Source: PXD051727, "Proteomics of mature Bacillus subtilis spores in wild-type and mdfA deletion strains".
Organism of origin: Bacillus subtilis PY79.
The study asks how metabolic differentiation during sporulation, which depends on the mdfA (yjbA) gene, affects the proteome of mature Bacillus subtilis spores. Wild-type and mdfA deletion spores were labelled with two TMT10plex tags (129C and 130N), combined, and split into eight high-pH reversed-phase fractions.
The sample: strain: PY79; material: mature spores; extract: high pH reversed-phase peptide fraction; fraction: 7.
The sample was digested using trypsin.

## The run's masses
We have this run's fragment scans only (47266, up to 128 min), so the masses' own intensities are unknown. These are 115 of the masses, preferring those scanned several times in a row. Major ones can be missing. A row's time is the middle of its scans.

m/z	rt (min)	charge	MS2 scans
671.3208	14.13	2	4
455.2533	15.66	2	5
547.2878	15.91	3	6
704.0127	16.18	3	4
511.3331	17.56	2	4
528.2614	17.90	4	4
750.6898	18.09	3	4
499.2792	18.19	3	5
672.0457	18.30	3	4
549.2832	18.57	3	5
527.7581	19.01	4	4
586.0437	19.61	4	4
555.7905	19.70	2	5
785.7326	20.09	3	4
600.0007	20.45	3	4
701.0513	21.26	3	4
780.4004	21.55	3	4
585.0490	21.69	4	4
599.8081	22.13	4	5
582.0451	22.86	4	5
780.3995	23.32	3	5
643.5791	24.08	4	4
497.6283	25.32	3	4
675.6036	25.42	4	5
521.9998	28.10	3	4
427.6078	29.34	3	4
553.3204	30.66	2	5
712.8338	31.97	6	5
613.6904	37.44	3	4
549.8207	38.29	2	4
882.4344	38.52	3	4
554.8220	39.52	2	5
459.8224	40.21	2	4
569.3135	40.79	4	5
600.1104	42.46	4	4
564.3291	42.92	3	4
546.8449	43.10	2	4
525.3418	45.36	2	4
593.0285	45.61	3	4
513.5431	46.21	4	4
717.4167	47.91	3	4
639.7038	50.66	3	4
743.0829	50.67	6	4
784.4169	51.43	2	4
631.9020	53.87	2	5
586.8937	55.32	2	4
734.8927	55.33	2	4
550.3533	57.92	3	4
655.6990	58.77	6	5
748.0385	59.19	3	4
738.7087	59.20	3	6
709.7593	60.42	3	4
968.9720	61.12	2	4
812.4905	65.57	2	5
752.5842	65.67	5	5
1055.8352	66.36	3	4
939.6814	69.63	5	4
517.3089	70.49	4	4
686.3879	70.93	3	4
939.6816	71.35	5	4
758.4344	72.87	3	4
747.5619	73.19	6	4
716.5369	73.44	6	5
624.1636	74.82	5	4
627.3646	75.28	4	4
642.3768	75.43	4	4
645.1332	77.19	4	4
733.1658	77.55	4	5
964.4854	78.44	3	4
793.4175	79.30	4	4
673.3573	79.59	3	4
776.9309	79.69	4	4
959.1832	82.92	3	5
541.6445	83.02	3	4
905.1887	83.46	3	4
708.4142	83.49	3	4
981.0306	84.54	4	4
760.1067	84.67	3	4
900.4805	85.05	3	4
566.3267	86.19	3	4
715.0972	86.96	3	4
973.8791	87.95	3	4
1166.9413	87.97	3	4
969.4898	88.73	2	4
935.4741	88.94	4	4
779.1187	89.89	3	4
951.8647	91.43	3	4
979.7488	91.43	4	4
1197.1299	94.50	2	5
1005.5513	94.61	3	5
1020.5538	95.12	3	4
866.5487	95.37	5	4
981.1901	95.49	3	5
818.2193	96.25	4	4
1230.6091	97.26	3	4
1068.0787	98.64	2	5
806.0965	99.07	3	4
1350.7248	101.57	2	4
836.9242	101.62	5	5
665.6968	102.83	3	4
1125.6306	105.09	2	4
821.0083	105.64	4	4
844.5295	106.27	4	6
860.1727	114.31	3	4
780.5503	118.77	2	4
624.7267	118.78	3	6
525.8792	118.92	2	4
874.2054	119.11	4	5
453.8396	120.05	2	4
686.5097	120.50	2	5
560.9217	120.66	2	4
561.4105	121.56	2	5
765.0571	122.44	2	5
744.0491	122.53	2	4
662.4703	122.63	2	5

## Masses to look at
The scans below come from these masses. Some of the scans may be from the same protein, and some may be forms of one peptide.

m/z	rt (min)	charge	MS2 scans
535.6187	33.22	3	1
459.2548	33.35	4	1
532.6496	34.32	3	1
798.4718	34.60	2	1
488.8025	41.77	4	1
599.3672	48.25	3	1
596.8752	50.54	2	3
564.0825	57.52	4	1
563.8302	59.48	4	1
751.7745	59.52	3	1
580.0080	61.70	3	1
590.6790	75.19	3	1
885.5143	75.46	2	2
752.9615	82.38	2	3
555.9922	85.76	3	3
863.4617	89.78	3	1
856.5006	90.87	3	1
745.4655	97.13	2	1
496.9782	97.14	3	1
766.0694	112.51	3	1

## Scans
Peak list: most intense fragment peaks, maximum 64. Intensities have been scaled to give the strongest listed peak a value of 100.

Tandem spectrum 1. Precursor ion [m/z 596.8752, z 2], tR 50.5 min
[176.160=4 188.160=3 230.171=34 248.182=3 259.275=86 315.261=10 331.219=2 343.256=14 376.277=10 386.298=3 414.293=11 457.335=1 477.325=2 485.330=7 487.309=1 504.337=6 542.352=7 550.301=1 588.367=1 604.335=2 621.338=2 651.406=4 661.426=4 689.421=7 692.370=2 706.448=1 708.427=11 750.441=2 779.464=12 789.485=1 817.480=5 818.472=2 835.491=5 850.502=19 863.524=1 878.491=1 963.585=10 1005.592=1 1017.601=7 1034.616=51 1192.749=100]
Peptide: (+229.16)-LAAGFQK(+229.16)
Chance of being right: 99%
Protein: 2,3-dihydroxybenzoate-AMP ligase (dhbE, P40871)
Assigned peaks: 376.277: y(1), 504.337: y(2), 651.406: y(3), 708.427: y(4), 779.464: y(5), 850.502: y(6), 343.256: b(1), 414.293: b(2), 485.330: b(3), 542.352: b(4), 689.421: b(5), 817.480: b(6), 487.309: y(2)-NH3, 315.261: a(1), 386.298: a(2), 457.335: a(3), 661.426: a(5), 789.485: a(6), 588.367: precursor-NH3 2+, 1192.749: precursor, 230.171: tag ion

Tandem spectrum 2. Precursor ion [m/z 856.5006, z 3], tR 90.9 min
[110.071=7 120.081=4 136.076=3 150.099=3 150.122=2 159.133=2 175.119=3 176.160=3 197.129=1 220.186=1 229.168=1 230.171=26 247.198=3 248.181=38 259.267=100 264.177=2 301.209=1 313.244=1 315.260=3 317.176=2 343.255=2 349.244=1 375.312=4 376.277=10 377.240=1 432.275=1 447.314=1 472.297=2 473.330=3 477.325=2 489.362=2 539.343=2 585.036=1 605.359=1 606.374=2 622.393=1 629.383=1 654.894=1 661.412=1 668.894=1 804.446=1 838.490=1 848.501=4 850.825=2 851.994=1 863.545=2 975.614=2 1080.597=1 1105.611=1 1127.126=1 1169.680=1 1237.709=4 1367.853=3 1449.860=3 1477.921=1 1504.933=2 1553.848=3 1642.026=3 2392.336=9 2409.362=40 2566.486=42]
Peptide: (+229.16)-FK(+229.16)EITC(+57.02)VINRLEETK(+229.16)
Chance of being right: 90%
Protein: UPF0750 membrane protein YdeO (ydeO, P96672)
Assigned peaks: 376.277: y(1), 477.325: y(2), 606.374: y(3), 848.501: y(5), 377.240: b(1), 863.545: b(3), 432.275: b(3) 2+, 539.343: b(5) 2+, 1237.709: b(6), 668.894: b(7) 2+, 1449.860: b(8), 851.994: b(10)-NH3 2+, 349.244: a(1), 850.825: precursor-NH3 3+, 120.081: Imm-F, 230.171: tag ion

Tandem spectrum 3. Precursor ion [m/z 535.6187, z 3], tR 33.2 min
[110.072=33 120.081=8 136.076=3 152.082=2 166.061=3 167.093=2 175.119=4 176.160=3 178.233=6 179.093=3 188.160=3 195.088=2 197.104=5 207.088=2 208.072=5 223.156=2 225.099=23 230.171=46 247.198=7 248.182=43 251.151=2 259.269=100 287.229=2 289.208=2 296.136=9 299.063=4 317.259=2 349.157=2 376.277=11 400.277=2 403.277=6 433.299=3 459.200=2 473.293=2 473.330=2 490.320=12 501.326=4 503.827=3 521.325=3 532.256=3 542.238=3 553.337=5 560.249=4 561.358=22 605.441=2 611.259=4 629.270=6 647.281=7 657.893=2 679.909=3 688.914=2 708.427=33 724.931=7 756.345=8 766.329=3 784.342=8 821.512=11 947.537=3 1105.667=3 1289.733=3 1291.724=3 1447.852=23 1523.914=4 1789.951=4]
Peptide: SHAYTSHLFANK(+229.16)
Chance of being right: 99%
Protein: Large ribosomal subunit protein bL35 (rpmI, P55874)
Assigned peaks: 376.277: y(1), 490.320: y(2), 561.358: y(3), 708.427: y(4), 821.512: y(5), 225.099: b(2), 296.136: b(3), 459.200: b(4), 560.249: b(5), 647.281: b(6), 784.342: b(7), 473.293: y(2)-NH3, 207.088: b(2)-H2O, 542.238: b(5)-H2O, 629.270: b(6)-H2O, 766.329: b(7)-H2O, 197.104: a(2), 532.256: a(5), 756.345: a(7), 110.072: Imm-H, 120.081: Imm-F, 136.076: Imm-Y, 230.171: tag ion

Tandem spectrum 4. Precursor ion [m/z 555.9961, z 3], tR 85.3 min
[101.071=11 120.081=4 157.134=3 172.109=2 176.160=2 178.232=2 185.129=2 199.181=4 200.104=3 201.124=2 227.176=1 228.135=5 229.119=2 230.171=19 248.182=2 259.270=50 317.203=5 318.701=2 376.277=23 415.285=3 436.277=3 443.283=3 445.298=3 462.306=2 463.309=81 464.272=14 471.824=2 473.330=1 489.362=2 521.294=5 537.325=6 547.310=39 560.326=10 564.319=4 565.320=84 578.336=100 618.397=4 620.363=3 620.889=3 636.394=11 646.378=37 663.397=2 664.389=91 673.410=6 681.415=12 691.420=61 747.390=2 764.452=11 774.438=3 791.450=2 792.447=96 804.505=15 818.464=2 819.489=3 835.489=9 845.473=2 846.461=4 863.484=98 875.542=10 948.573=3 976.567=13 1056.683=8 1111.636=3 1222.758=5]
Peptide: unknown
Part of the spectrum fits: (+229.16)-SFTVQALLDSK(+229.16), charge 3, m/z 556.33; its peaks: 376.277: y(1), 463.309: y(2), 464.272: b(2), 565.320: b(3), 578.336: y(3), 664.389: b(4), 691.420: y(4), 792.447: b(5), 804.505: y(5), 863.484: b(6), 875.542: y(6), 976.567: b(7)

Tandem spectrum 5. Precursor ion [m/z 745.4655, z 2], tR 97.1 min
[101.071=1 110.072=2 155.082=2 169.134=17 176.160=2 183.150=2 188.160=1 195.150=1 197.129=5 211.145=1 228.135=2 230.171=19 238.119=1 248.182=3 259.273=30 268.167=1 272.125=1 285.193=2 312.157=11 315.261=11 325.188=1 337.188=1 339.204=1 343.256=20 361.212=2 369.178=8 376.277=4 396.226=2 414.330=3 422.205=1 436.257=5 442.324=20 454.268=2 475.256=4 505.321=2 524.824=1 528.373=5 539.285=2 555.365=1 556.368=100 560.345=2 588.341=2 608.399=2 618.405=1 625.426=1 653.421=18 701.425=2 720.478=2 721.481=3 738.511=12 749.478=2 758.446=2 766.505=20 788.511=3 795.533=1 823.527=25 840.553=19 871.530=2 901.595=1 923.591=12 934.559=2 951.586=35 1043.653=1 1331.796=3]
Peptide: (+229.16)-MNILGLIEK(+229.16) isolated at M+1
Chance of being right: 90%
Protein: D-alanine aminotransferase (dat, O07597)
Assigned peaks: 376.277: y(1), 505.321: y(2), 618.405: y(3), 788.511: y(5), 901.595: y(6), 361.212: b(1), 475.256: b(2), 588.341: b(3), 701.425: b(4), 758.446: b(5), 871.530: b(6), 560.345: a(3), 230.171: tag ion

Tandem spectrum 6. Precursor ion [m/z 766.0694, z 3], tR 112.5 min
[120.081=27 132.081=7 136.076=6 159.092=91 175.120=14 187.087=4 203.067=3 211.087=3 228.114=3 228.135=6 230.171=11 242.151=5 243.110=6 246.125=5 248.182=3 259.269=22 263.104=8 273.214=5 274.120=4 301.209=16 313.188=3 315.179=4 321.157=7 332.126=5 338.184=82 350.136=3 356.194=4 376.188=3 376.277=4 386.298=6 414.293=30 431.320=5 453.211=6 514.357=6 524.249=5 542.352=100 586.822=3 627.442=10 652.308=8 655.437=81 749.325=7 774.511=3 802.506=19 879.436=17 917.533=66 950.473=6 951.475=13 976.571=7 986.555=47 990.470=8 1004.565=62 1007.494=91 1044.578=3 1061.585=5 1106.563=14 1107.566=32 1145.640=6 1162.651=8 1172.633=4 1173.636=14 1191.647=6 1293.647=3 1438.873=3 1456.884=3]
Peptide: (+229.16)-AIQIFDSWVGALNQADYR
Chance of being right: 99%
Protein: Uroporphyrinogen decarboxylase (hemE, P32395)
Assigned peaks: 175.120: y(1), 338.184: y(2), 453.211: y(3), 524.249: y(4), 652.308: y(5), 879.436: y(7), 950.473: y(8), 1007.494: y(9), 1106.563: y(10), 301.209: b(1), 414.293: b(2), 542.352: b(3), 655.437: b(4), 802.506: b(5), 917.533: b(6), 1004.565: b(7), 321.157: y(2)-NH3, 749.325: y(6)-NH3, 990.470: y(9)-NH3, 986.555: b(7)-H2O, 1172.633: b(8)-H2O, 273.214: a(1), 386.298: a(2), 514.357: a(3), 627.442: a(4), 774.511: a(5), 976.571: a(7), 203.067: int(DS), 228.135: int(LN), 242.151: int(IQ), 243.110: int(NQ), 246.125: int(SW-CO), 263.104: int(FD), 274.120: int(SW), 332.126: int(FDS-H2O), 350.136: int(FDS), 356.194: int(LNQ), 376.188: int(IFD), 120.081: Imm-F, 136.076: Imm-Y, 159.092: Imm-W, 230.171: tag ion

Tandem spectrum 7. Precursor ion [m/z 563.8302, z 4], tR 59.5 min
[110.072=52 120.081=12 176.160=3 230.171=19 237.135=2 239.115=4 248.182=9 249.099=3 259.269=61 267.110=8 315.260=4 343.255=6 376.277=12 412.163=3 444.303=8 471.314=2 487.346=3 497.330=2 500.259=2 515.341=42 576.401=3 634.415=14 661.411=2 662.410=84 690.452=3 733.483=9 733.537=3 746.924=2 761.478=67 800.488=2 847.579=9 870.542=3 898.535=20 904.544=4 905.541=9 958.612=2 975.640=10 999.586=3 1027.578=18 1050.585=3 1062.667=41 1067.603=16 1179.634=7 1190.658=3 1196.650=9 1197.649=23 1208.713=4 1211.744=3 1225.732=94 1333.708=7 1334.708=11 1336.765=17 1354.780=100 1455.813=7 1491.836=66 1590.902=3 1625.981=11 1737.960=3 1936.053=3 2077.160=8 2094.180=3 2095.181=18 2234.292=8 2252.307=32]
Peptide: (+229.16)-LTAFVHEYSQNK(+229.16)K(+229.16)
Chance of being right: 99%
Protein: Uroporphyrinogen decarboxylase (hemE, P32395)
Assigned peaks: 376.277: y(1), 733.537: y(2), 847.579: y(3), 975.640: y(4), 1062.667: y(5), 1225.732: y(6), 1354.780: y(7), 1491.836: y(8), 1590.902: y(9), 1737.960: y(10), 343.255: b(1), 444.303: b(2), 515.341: b(3), 662.410: b(4), 761.478: b(5), 898.535: b(6), 1027.578: b(7), 958.612: y(4)-NH3, 1208.713: y(6)-NH3, 1336.765: y(7)-H2O, 497.330: b(3)-H2O, 315.260: a(1), 487.346: a(3), 634.415: a(4), 733.483: a(5), 870.542: a(6), 999.586: a(7), 2252.307: precursor, 237.135: int(VH), 239.115: int(HE-CO), 249.099: int(HE-H2O), 267.110: int(HE), 110.072: Imm-H, 120.081: Imm-F, 230.171: tag ion

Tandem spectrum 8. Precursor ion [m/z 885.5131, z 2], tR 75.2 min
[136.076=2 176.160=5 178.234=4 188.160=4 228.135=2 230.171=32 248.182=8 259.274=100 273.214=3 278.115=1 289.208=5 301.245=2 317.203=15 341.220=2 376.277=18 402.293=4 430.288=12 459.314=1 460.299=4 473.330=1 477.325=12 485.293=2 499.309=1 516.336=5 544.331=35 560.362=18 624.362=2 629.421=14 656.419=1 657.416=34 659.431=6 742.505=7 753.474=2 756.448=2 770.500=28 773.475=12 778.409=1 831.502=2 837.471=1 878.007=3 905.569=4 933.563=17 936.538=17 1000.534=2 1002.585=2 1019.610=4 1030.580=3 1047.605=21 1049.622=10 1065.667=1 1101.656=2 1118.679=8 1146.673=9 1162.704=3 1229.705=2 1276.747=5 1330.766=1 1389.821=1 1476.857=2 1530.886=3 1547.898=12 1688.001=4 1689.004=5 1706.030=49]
Peptide: (+229.16)-SLNLLYNVM(+15.99)TK(+229.16)
Chance of being right: 99%
Protein: D-alanine aminotransferase (dat, O07597)
Assigned peaks: 376.277: y(1), 477.325: y(2), 624.362: y(3), 837.471: y(5), 1000.534: y(6), 317.203: b(1), 430.288: b(2), 544.331: b(3), 657.416: b(4), 770.500: b(5), 933.563: b(6), 1047.605: b(7), 1146.673: b(8), 459.314: y(2)-H2O, 460.299: y(2)-NH3, 560.362: y(3)-CH4SO, 659.431: y(4)-CH4SO, 773.475: y(5)-CH4SO, 936.538: y(6)-CH4SO, 1049.622: y(7)-CH4SO, 1162.704: y(8)-CH4SO, 1276.747: y(9)-CH4SO, 753.474: b(5)-NH3, 1030.580: b(7)-NH3, 1330.766: b(10)-CH4SO, 289.208: a(1), 402.293: a(2), 516.336: a(3), 629.421: a(4), 742.505: a(5), 905.569: a(6), 1019.610: a(7), 1118.679: a(8), 341.220: int(LNL), 136.076: Imm-Y, 230.171: tag ion

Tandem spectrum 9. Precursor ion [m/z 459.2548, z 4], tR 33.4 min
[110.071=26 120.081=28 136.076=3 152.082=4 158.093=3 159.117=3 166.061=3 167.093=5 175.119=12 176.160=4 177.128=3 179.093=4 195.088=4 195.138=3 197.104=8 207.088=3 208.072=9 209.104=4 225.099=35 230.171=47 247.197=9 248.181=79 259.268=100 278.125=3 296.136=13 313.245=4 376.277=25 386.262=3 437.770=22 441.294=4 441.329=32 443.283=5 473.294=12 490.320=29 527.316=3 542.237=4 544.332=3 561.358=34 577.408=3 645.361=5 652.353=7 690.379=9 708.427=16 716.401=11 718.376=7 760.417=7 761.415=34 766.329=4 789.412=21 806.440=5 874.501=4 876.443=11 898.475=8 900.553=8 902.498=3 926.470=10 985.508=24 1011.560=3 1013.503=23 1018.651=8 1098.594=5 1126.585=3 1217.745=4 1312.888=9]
Relative to scan 3, the neutral mass is about 229.16 Da heavier. The peaks in common include that scan's y(1), y(2), y(3) and y(4). Moved by the same mass: that scan's b(5) to 789.412, b(6) to 876.443, b(7) to 1013.503.
Peptide: (+229.16)-SHAYTSHLFANK(+229.16)
Chance of being right: 99%
Protein: Large ribosomal subunit protein bL35 (rpmI, P55874)
Assigned peaks: 376.277: y(1), 490.320: y(2), 561.358: y(3), 708.427: y(4), 789.412: b(5), 876.443: b(6), 1013.503: b(7), 1126.585: b(8), 473.294: y(2)-NH3, 544.332: y(3)-NH3, 761.415: a(5), 985.508: a(7), 1098.594: a(8), 110.071: Imm-H, 120.081: Imm-F, 136.076: Imm-Y, 230.171: tag ion

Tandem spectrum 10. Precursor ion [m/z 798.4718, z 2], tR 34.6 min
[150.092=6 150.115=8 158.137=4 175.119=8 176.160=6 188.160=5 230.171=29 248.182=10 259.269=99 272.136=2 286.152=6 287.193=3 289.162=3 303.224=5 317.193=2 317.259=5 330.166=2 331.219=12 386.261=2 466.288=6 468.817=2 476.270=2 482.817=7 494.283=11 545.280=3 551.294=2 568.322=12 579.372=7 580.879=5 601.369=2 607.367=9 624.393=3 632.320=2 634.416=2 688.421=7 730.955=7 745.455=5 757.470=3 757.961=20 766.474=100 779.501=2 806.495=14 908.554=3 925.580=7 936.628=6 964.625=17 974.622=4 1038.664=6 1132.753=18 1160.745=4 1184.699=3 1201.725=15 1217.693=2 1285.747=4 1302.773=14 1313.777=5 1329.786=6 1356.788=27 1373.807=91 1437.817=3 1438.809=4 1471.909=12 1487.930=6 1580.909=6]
Peptide: (+229.16)-TYIK(+229.16)PVM(+15.99)NR
Chance of being right: 90%
Protein: Uroporphyrinogen decarboxylase (hemE, P32395)
Assigned peaks: 175.119: y(1), 289.162: y(2), 632.320: y(5), 331.219: b(1), 494.283: b(2), 607.367: b(3), 964.625: b(4), 482.817: b(4) 2+, 1160.745: b(6), 580.879: b(6) 2+, 272.136: y(2)-NH3, 568.322: y(5)-CH4SO, 925.580: y(6)-CH4SO, 1038.664: y(7)-CH4SO, 1201.725: y(8)-CH4SO, 476.270: b(2)-H2O, 303.224: a(1), 466.288: a(2), 579.372: a(3), 936.628: a(4), 1132.753: a(6), 766.474: precursor-CH4SO 2+, 230.171: tag ion

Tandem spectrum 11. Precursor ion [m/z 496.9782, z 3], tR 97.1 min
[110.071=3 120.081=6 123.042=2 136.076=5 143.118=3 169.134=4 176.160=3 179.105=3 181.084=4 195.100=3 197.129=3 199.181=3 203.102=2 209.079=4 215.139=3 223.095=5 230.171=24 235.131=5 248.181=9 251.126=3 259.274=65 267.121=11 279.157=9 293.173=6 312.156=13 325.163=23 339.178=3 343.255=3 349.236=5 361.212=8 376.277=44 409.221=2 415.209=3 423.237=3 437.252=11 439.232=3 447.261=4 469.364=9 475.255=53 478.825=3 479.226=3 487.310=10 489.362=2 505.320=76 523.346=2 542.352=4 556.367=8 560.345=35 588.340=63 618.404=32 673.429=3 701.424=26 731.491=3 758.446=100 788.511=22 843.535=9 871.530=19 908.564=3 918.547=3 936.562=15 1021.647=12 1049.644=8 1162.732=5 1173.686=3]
Peptide: (+229.16)-MNILGLIEK(+229.16)
Chance of being right: 99%
Protein: D-alanine aminotransferase (dat, O07597)
Assigned peaks: 376.277: y(1), 505.320: y(2), 618.404: y(3), 731.491: y(4), 788.511: y(5), 361.212: b(1), 475.255: b(2), 588.340: b(3), 701.424: b(4), 758.446: b(5), 871.530: b(6), 487.310: y(2)-H2O, 447.261: a(2), 560.345: a(3), 673.429: a(4), 843.535: a(6), 230.171: tag ion

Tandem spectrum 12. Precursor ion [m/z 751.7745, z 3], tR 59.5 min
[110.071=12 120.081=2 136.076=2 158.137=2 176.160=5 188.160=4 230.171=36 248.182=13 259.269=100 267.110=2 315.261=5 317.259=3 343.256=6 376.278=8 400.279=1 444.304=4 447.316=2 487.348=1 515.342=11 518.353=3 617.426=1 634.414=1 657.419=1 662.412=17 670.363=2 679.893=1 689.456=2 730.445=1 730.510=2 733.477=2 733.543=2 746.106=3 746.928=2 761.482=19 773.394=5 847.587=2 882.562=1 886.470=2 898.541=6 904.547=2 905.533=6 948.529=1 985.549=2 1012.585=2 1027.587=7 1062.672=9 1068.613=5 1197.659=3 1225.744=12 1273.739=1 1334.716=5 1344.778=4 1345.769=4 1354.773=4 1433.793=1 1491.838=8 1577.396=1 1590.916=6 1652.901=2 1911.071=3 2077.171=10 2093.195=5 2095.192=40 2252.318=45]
Peptide: (+229.16)-LTAFVHEYSQNK(+229.16)K(+229.16) isolated at M+1
Chance of being right: 99%
Protein: Uroporphyrinogen decarboxylase (hemE, P32395)
Assigned peaks: 376.278: y(1), 733.543: y(2), 847.587: y(3), 1062.672: y(5), 1225.744: y(6), 1354.773: y(7), 1491.838: y(8), 1590.916: y(9), 343.256: b(1), 444.304: b(2), 515.342: b(3), 662.412: b(4), 761.482: b(5), 898.541: b(6), 1027.587: b(7), 315.261: a(1), 487.348: a(3), 634.414: a(4), 2252.318: precursor, 110.071: Imm-H, 120.081: Imm-F, 136.076: Imm-Y, 230.171: tag ion

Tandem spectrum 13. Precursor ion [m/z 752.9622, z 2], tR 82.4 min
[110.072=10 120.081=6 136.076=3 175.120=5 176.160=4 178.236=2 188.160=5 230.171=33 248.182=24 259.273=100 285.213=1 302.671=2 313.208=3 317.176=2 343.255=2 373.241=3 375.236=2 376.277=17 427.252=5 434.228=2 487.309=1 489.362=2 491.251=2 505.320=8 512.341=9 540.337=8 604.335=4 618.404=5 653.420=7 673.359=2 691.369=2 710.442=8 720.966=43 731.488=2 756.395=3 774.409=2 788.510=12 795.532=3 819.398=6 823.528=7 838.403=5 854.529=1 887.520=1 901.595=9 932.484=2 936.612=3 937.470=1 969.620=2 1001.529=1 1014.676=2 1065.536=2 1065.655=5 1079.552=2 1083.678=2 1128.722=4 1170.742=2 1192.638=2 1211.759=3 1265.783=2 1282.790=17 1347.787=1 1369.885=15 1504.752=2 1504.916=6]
Compared with scan 11, this peptide measures about 16.00 Da heavier. Shared peaks include that scan's y(1), y(2), y(3), y(4) and y(5). Moved by the same mass: scan 11's b(2) to 491.251, b(3) to 604.335, b(6) to 887.520.
Peptide: (+229.16)-M(+15.99)NILGLIEK(+229.16)
Chance of being right: 90%
Protein: D-alanine aminotransferase (dat, O07597)
Assigned peaks: 376.277: y(1), 505.320: y(2), 618.404: y(3), 731.488: y(4), 788.510: y(5), 901.595: y(6), 1014.676: y(7), 1128.722: y(8), 491.251: b(2), 604.335: b(3), 887.520: b(6), 487.309: y(2)-H2O, 427.252: b(2)-CH4SO, 540.337: b(3)-CH4SO, 653.420: b(4)-CH4SO, 710.442: b(5)-CH4SO, 823.528: b(6)-CH4SO, 936.612: b(7)-CH4SO, 1065.655: b(8)-CH4SO, 720.966: precursor-CH4SO 2+, 1504.916: precursor, 230.171: tag ion

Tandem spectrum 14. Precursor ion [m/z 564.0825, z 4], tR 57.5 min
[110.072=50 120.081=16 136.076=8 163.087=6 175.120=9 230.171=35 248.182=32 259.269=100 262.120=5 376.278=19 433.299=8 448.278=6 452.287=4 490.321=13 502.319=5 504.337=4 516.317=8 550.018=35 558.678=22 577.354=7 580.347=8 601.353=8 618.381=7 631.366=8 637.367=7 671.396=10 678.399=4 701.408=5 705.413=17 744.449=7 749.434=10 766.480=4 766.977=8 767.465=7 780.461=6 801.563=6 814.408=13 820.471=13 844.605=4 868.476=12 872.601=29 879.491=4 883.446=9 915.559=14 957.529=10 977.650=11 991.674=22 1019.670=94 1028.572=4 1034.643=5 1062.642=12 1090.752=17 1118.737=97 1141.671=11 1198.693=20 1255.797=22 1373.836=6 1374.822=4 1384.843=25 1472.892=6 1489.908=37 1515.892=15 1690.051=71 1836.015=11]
Peptide: (+229.16)-K(+229.16)LTAFVHEYSQNK(+229.16) isolated at M+1
Chance of being right: 99%
Protein: Uroporphyrinogen decarboxylase (hemE, P32395)
Assigned peaks: 376.278: y(1), 490.321: y(2), 618.381: y(3), 705.413: y(4), 868.476: y(5), 801.563: b(3), 872.601: b(4), 1019.670: b(5), 1118.737: b(6), 1255.797: b(7), 1384.843: b(8), 601.353: y(3)-NH3, 844.605: a(4), 991.674: a(5), 110.072: Imm-H, 120.081: Imm-F, 136.076: Imm-Y, 230.171: tag ion

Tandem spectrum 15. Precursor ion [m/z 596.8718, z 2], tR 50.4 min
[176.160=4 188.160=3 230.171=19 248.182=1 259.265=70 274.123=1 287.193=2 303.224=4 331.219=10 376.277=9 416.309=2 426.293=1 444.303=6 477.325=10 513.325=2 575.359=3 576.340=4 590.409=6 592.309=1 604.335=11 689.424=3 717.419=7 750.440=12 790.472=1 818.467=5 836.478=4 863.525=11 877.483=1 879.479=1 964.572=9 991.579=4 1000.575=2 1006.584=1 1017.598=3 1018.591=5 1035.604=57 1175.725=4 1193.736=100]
Peptide: (+229.16)-LAAGFQK(+229.16)
Chance of being right: 45%
Not ruled out: (+229.16)-GSVELTK(+229.16) isolated at M+1 - 10%; none of these - 45%
Protein: 2,3-dihydroxybenzoate-AMP ligase (dhbE, P40871), if the peptide is right
Assigned peaks (first sequence): 376.277: y(1), 689.424: b(5), 230.171: tag ion

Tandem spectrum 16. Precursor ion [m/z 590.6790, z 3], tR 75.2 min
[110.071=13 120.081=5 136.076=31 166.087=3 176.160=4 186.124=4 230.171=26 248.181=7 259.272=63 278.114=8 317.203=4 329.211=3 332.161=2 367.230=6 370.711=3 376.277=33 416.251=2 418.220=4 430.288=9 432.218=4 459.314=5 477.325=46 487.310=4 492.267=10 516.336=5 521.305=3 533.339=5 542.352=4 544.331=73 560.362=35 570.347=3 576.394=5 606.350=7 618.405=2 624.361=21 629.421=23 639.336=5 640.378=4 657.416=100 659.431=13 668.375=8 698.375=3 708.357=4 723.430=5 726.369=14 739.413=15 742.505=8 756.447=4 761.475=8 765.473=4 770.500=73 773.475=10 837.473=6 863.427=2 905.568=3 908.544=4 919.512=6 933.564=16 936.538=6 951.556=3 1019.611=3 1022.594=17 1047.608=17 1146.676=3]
The same neutral mass as scan 8, in a different charge state and at about the same time. Recurring here: that scan's b(5), b(6), b(7), b(8), y(1), y(2), y(3) and y(5).
Peptide: (+229.16)-SLNLLYNVM(+15.99)TK(+229.16)
Chance of being right: 99%
Protein: D-alanine aminotransferase (dat, O07597)
Assigned peaks: 376.277: y(1), 477.325: y(2), 624.361: y(3), 723.430: y(4), 837.473: y(5), 317.203: b(1), 430.288: b(2), 544.331: b(3), 657.416: b(4), 770.500: b(5), 933.564: b(6), 1047.608: b(7), 1146.676: b(8), 459.314: y(2)-H2O, 560.362: y(3)-CH4SO, 606.350: y(3)-H2O, 659.431: y(4)-CH4SO, 773.475: y(5)-CH4SO, 936.538: y(6)-CH4SO, 516.336: a(3), 629.421: a(4), 742.505: a(5), 905.568: a(6), 1019.611: a(7), 278.114: int(YN), 136.076: Imm-Y, 230.171: tag ion

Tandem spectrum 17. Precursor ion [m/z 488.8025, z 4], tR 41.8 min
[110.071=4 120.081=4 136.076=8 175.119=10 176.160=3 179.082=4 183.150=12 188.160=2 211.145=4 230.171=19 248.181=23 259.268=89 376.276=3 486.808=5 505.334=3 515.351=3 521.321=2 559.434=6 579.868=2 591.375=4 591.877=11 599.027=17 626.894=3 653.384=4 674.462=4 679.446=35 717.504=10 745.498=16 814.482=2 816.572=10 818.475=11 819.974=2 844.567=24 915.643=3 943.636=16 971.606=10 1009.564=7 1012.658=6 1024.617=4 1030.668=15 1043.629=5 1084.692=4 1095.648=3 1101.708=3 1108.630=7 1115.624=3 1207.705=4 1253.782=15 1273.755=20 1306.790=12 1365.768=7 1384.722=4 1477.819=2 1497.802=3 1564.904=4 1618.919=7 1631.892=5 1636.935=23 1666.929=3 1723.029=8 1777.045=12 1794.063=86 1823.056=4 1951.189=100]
Peptide: (+229.16)-K(+229.16)SAVVSAGDFK(+229.16)R
Chance of being right: 99%
Protein: Large ribosomal subunit protein bL35 (rpmI, P55874)
Assigned peaks: 175.119: y(1), 679.446: y(3), 1009.564: y(7), 1108.630: y(8), 1207.705: y(9), 1365.768: y(11), 674.462: b(2), 745.498: b(3), 844.567: b(4), 943.636: b(5), 1030.668: b(6), 1101.708: b(7), 579.868: b(8) 2+, 1273.755: b(9), 515.351: y(2)-NH3, 1012.658: b(6)-H2O, 559.434: a(1), 717.504: a(3), 816.572: a(4), 915.643: a(5), 120.081: Imm-F, 230.171: tag ion

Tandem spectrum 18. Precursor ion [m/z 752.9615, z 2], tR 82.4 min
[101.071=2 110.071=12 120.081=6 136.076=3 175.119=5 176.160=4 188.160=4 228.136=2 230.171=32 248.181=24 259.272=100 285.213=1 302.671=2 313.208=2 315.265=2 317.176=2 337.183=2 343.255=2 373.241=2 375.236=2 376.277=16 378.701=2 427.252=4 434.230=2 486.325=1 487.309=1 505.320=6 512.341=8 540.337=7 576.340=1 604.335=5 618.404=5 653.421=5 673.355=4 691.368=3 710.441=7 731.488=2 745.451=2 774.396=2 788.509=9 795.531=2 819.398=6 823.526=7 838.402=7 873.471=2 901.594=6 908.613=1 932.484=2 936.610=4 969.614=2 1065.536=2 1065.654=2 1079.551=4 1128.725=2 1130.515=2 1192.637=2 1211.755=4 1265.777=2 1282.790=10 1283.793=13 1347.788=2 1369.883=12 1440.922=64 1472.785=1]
The same precursor as scan 13 and at about the same time. Recurring here: scan 13's b(3), y(1), y(2), y(3), y(4), y(5), y(6) and y(8).
Peptide: (+229.16)-M(+15.99)NILGLIEK(+229.16)
Chance of being right: 90%
Protein: D-alanine aminotransferase (dat, O07597)
Assigned peaks: 376.277: y(1), 505.320: y(2), 618.404: y(3), 731.488: y(4), 788.509: y(5), 901.594: y(6), 1128.725: y(8), 604.335: b(3), 487.309: y(2)-H2O, 427.252: b(2)-CH4SO, 540.337: b(3)-CH4SO, 653.421: b(4)-CH4SO, 710.441: b(5)-CH4SO, 823.526: b(6)-CH4SO, 936.610: b(7)-CH4SO, 1065.654: b(8)-CH4SO, 576.340: a(3), 230.171: tag ion

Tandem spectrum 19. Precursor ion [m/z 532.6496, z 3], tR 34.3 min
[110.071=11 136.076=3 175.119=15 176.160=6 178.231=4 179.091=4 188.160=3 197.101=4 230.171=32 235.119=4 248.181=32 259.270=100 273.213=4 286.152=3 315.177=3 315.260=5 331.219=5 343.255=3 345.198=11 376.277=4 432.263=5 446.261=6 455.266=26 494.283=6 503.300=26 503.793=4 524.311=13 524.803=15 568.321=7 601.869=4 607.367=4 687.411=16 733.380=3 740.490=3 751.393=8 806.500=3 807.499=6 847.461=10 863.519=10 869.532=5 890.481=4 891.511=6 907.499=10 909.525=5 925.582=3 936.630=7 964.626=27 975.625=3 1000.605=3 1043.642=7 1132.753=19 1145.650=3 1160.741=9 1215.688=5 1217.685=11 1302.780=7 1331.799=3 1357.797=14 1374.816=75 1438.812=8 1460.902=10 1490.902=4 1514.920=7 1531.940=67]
The same neutral mass as scan 10, at another charge and at about the same time. Shared peaks include scan 10's b(1), b(2), b(3), b(4), b(6) and y(1).
Peptide: (+229.16)-TYIK(+229.16)PVM(+15.99)NR
Chance of being right: 90%
Protein: Uroporphyrinogen decarboxylase (hemE, P32395)
Assigned peaks: 175.119: y(1), 331.219: b(1), 494.283: b(2), 607.367: b(3), 964.626: b(4), 1160.741: b(6), 568.321: y(5)-CH4SO, 925.582: y(6)-CH4SO, 936.630: a(4), 1132.753: a(6), 136.076: Imm-Y, 230.171: tag ion

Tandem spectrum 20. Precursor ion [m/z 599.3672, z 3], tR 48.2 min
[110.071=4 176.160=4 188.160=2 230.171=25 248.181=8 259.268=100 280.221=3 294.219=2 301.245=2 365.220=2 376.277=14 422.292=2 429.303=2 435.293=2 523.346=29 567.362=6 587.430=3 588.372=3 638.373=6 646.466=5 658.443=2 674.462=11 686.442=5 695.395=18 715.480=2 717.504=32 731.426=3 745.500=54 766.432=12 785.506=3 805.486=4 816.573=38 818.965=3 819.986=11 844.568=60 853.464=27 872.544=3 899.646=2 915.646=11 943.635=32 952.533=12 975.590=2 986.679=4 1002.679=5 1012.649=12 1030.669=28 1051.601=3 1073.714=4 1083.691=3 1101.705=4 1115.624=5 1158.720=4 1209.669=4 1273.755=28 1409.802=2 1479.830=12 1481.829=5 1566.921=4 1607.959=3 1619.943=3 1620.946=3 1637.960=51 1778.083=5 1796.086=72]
Against scan 17, the neutral mass is about 156.10 Da lighter. Shared peaks include that scan's b(2), b(3), b(4), b(5), b(6), b(7) and b(9). Shifted by that mass: scan 17's y(3) to 523.346 (y(2) here), y(7) to 853.464 (y(6) here), y(8) to 952.533 (y(7) here), y(9) to 1051.601 (y(8) here), y(11) to 1209.669 (y(10) here).
Peptide: (+229.16)-K(+229.16)SAVVSAGDFK(+229.16)
Chance of being right: 99%
Protein: Large ribosomal subunit protein bL35 (rpmI, P55874)
Assigned peaks: 376.277: y(1), 523.346: y(2), 638.373: y(3), 695.395: y(4), 766.432: y(5), 853.464: y(6), 952.533: y(7), 1051.601: y(8), 1209.669: y(10), 587.430: b(1), 294.219: b(1) 2+, 674.462: b(2), 745.500: b(3), 844.568: b(4), 943.635: b(5), 1030.669: b(6), 1101.705: b(7), 1158.720: b(8), 1273.755: b(9), 1012.649: b(6)-H2O, 1083.691: b(7)-H2O, 646.466: a(2), 717.504: a(3), 816.573: a(4), 915.646: a(5), 1002.679: a(6), 1073.714: a(7), 1796.086: precursor, 230.171: tag ion

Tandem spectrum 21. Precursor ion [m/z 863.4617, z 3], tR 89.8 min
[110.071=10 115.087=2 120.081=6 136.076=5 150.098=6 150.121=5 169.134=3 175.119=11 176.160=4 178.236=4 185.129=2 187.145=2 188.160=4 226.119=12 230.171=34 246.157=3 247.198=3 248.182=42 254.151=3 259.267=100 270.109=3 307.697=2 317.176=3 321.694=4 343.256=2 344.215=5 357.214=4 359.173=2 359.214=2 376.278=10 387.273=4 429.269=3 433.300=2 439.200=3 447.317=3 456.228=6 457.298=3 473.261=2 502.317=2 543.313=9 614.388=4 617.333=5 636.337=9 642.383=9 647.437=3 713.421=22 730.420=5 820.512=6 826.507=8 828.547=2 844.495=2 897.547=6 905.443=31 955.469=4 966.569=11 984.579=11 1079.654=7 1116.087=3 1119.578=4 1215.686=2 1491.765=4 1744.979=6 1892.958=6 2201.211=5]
Peptide: (+229.16)-AQNVALASLPQFTIPGDISSSSR
Chance of being right: 90%
Protein: o-succinylbenzoate synthase (menC, O34514)
Assigned peaks: 175.119: y(1), 636.337: y(6), 905.443: y(9), 1119.578: y(11), 1491.765: y(14), 429.269: b(2), 543.313: b(3), 642.383: b(4), 713.421: b(5), 826.507: b(6), 897.547: b(7), 984.579: b(8), 966.569: b(8)-H2O, 1079.654: b(9)-H2O, 614.388: a(4), 270.109: int(PGD), 120.081: Imm-F, 230.171: tag ion

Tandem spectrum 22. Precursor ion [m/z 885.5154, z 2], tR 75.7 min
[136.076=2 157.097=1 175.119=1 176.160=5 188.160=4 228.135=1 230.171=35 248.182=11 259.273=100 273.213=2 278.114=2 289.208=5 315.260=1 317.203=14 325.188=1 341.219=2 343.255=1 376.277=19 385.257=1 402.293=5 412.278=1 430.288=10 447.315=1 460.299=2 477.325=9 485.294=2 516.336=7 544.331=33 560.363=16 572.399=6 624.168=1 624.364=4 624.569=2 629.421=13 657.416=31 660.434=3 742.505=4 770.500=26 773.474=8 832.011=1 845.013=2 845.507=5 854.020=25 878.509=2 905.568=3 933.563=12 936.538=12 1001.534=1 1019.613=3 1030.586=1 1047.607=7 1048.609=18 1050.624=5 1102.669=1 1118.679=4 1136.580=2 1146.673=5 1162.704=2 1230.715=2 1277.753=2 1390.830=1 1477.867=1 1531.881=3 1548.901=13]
Same neutral mass as scan 16, in a different charge state. Shared peaks include scan 16's b(4), b(5), b(6), b(7), b(8), y(1), y(2) and y(3).
Peptide: (+229.16)-SLNLLYNVM(+15.99)TK(+229.16)
Chance of being right: 99%
Protein: D-alanine aminotransferase (dat, O07597)
Assigned peaks: 376.277: y(1), 477.325: y(2), 624.364: y(3), 317.203: b(1), 430.288: b(2), 544.331: b(3), 657.416: b(4), 770.500: b(5), 933.563: b(6), 1047.607: b(7), 1146.673: b(8), 460.299: y(2)-NH3, 560.363: y(3)-CH4SO, 773.474: y(5)-CH4SO, 936.538: y(6)-CH4SO, 1162.704: y(8)-CH4SO, 412.278: b(2)-H2O, 1030.586: b(7)-NH3, 289.208: a(1), 402.293: a(2), 516.336: a(3), 629.421: a(4), 742.505: a(5), 905.568: a(6), 1019.613: a(7), 1118.679: a(8), 341.219: int(LNL), 136.076: Imm-Y, 230.171: tag ion

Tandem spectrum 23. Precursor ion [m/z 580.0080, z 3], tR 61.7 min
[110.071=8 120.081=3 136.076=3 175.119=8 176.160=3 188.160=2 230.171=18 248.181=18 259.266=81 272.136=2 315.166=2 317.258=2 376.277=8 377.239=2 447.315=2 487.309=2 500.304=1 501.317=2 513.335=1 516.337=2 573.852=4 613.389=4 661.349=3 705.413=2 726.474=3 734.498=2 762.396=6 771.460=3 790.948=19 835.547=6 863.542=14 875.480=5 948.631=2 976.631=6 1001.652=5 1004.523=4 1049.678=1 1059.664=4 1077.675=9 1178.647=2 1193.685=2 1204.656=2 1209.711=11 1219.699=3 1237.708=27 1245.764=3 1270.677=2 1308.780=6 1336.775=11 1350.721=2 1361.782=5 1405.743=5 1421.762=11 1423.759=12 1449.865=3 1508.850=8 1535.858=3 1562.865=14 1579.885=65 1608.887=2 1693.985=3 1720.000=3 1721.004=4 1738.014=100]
Relative to scan 2, this peptide measures about 829.48 Da lighter. Recurring here: scan 2's b(1), b(3), b(6) and b(8).
Peptide: (+229.16)-FK(+229.16)EITC(+57.02)VINR
Chance of being right: 99%
Protein: UPF0750 membrane protein YdeO (ydeO, P96672)
Assigned peaks: 175.119: y(1), 501.317: y(4), 661.349: y(5), 762.396: y(6), 875.480: y(7), 1004.523: y(8), 1361.782: y(9), 377.239: b(1), 734.498: b(2), 863.542: b(3), 976.631: b(4), 1077.675: b(5), 1237.708: b(6), 1336.775: b(7), 1449.865: b(8), 272.136: y(2)-NH3, 1059.664: b(5)-H2O, 1219.699: b(6)-H2O, 835.547: a(3), 948.631: a(4), 1049.678: a(5), 1209.711: a(6), 1308.780: a(7), 1738.014: precursor, 120.081: Imm-F, 230.171: tag ion

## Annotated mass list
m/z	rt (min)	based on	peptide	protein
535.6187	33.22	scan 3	SHAYTSHLFANK(+229.16)	rpmI
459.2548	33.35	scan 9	(+229.16)-SHAYTSHLFANK(+229.16)	rpmI
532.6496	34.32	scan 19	(+229.16)-TYIK(+229.16)PVM(+15.99)NR	hemE
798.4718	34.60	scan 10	(+229.16)-TYIK(+229.16)PVM(+15.99)NR	hemE
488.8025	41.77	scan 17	(+229.16)-K(+229.16)SAVVSAGDFK(+229.16)R	rpmI
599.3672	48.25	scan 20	(+229.16)-K(+229.16)SAVVSAGDFK(+229.16)	rpmI
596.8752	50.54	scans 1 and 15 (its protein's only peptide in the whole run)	(+229.16)-LAAGFQK(+229.16)	dhbE (rests on one peptide)
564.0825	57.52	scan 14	(+229.16)-K(+229.16)LTAFVHEYSQNK(+229.16) isolated at M+1	hemE
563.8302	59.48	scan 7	(+229.16)-LTAFVHEYSQNK(+229.16)K(+229.16)	hemE
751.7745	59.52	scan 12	(+229.16)-LTAFVHEYSQNK(+229.16)K(+229.16) isolated at M+1	hemE
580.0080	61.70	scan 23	(+229.16)-FK(+229.16)EITC(+57.02)VINR	ydeO
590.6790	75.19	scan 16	(+229.16)-SLNLLYNVM(+15.99)TK(+229.16)	dat
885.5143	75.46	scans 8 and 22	(+229.16)-SLNLLYNVM(+15.99)TK(+229.16)	dat
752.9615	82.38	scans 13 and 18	(+229.16)-M(+15.99)NILGLIEK(+229.16)	dat
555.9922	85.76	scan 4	unknown	-
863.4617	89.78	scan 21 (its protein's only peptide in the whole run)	(+229.16)-AQNVALASLPQFTIPGDISSSSR	menC (rests on one peptide)
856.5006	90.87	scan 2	(+229.16)-FK(+229.16)EITC(+57.02)VINRLEETK(+229.16)	ydeO
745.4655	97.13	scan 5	(+229.16)-MNILGLIEK(+229.16) isolated at M+1	dat
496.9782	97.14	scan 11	(+229.16)-MNILGLIEK(+229.16)	dat
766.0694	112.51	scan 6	(+229.16)-AIQIFDSWVGALNQADYR	hemE

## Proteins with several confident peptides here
- Scans 2 and 23: 2 peptides of UPF0750 membrane protein YdeO (ydeO, P96672). These scans cover residues 243-257 of its 290 residues.
- Scans 3, 9, 17 and 20: 3 peptides of Large ribosomal subunit protein bL35 (rpmI, P55874). These scans cover residues 25-36 and 46-57 of its 66 residues.
- Scans 5, 8, 11, 13, 16, 18 and 22: 2 peptides of D-alanine aminotransferase (dat, O07597). These scans cover residues 145-155 and 206-214 of its 282 residues.
- Scans 6, 7, 10, 12, 14 and 19: 4 peptides of Uroporphyrinogen decarboxylase (hemE, P32395). These scans cover residues 203-229 and 335-348 of its 353 residues.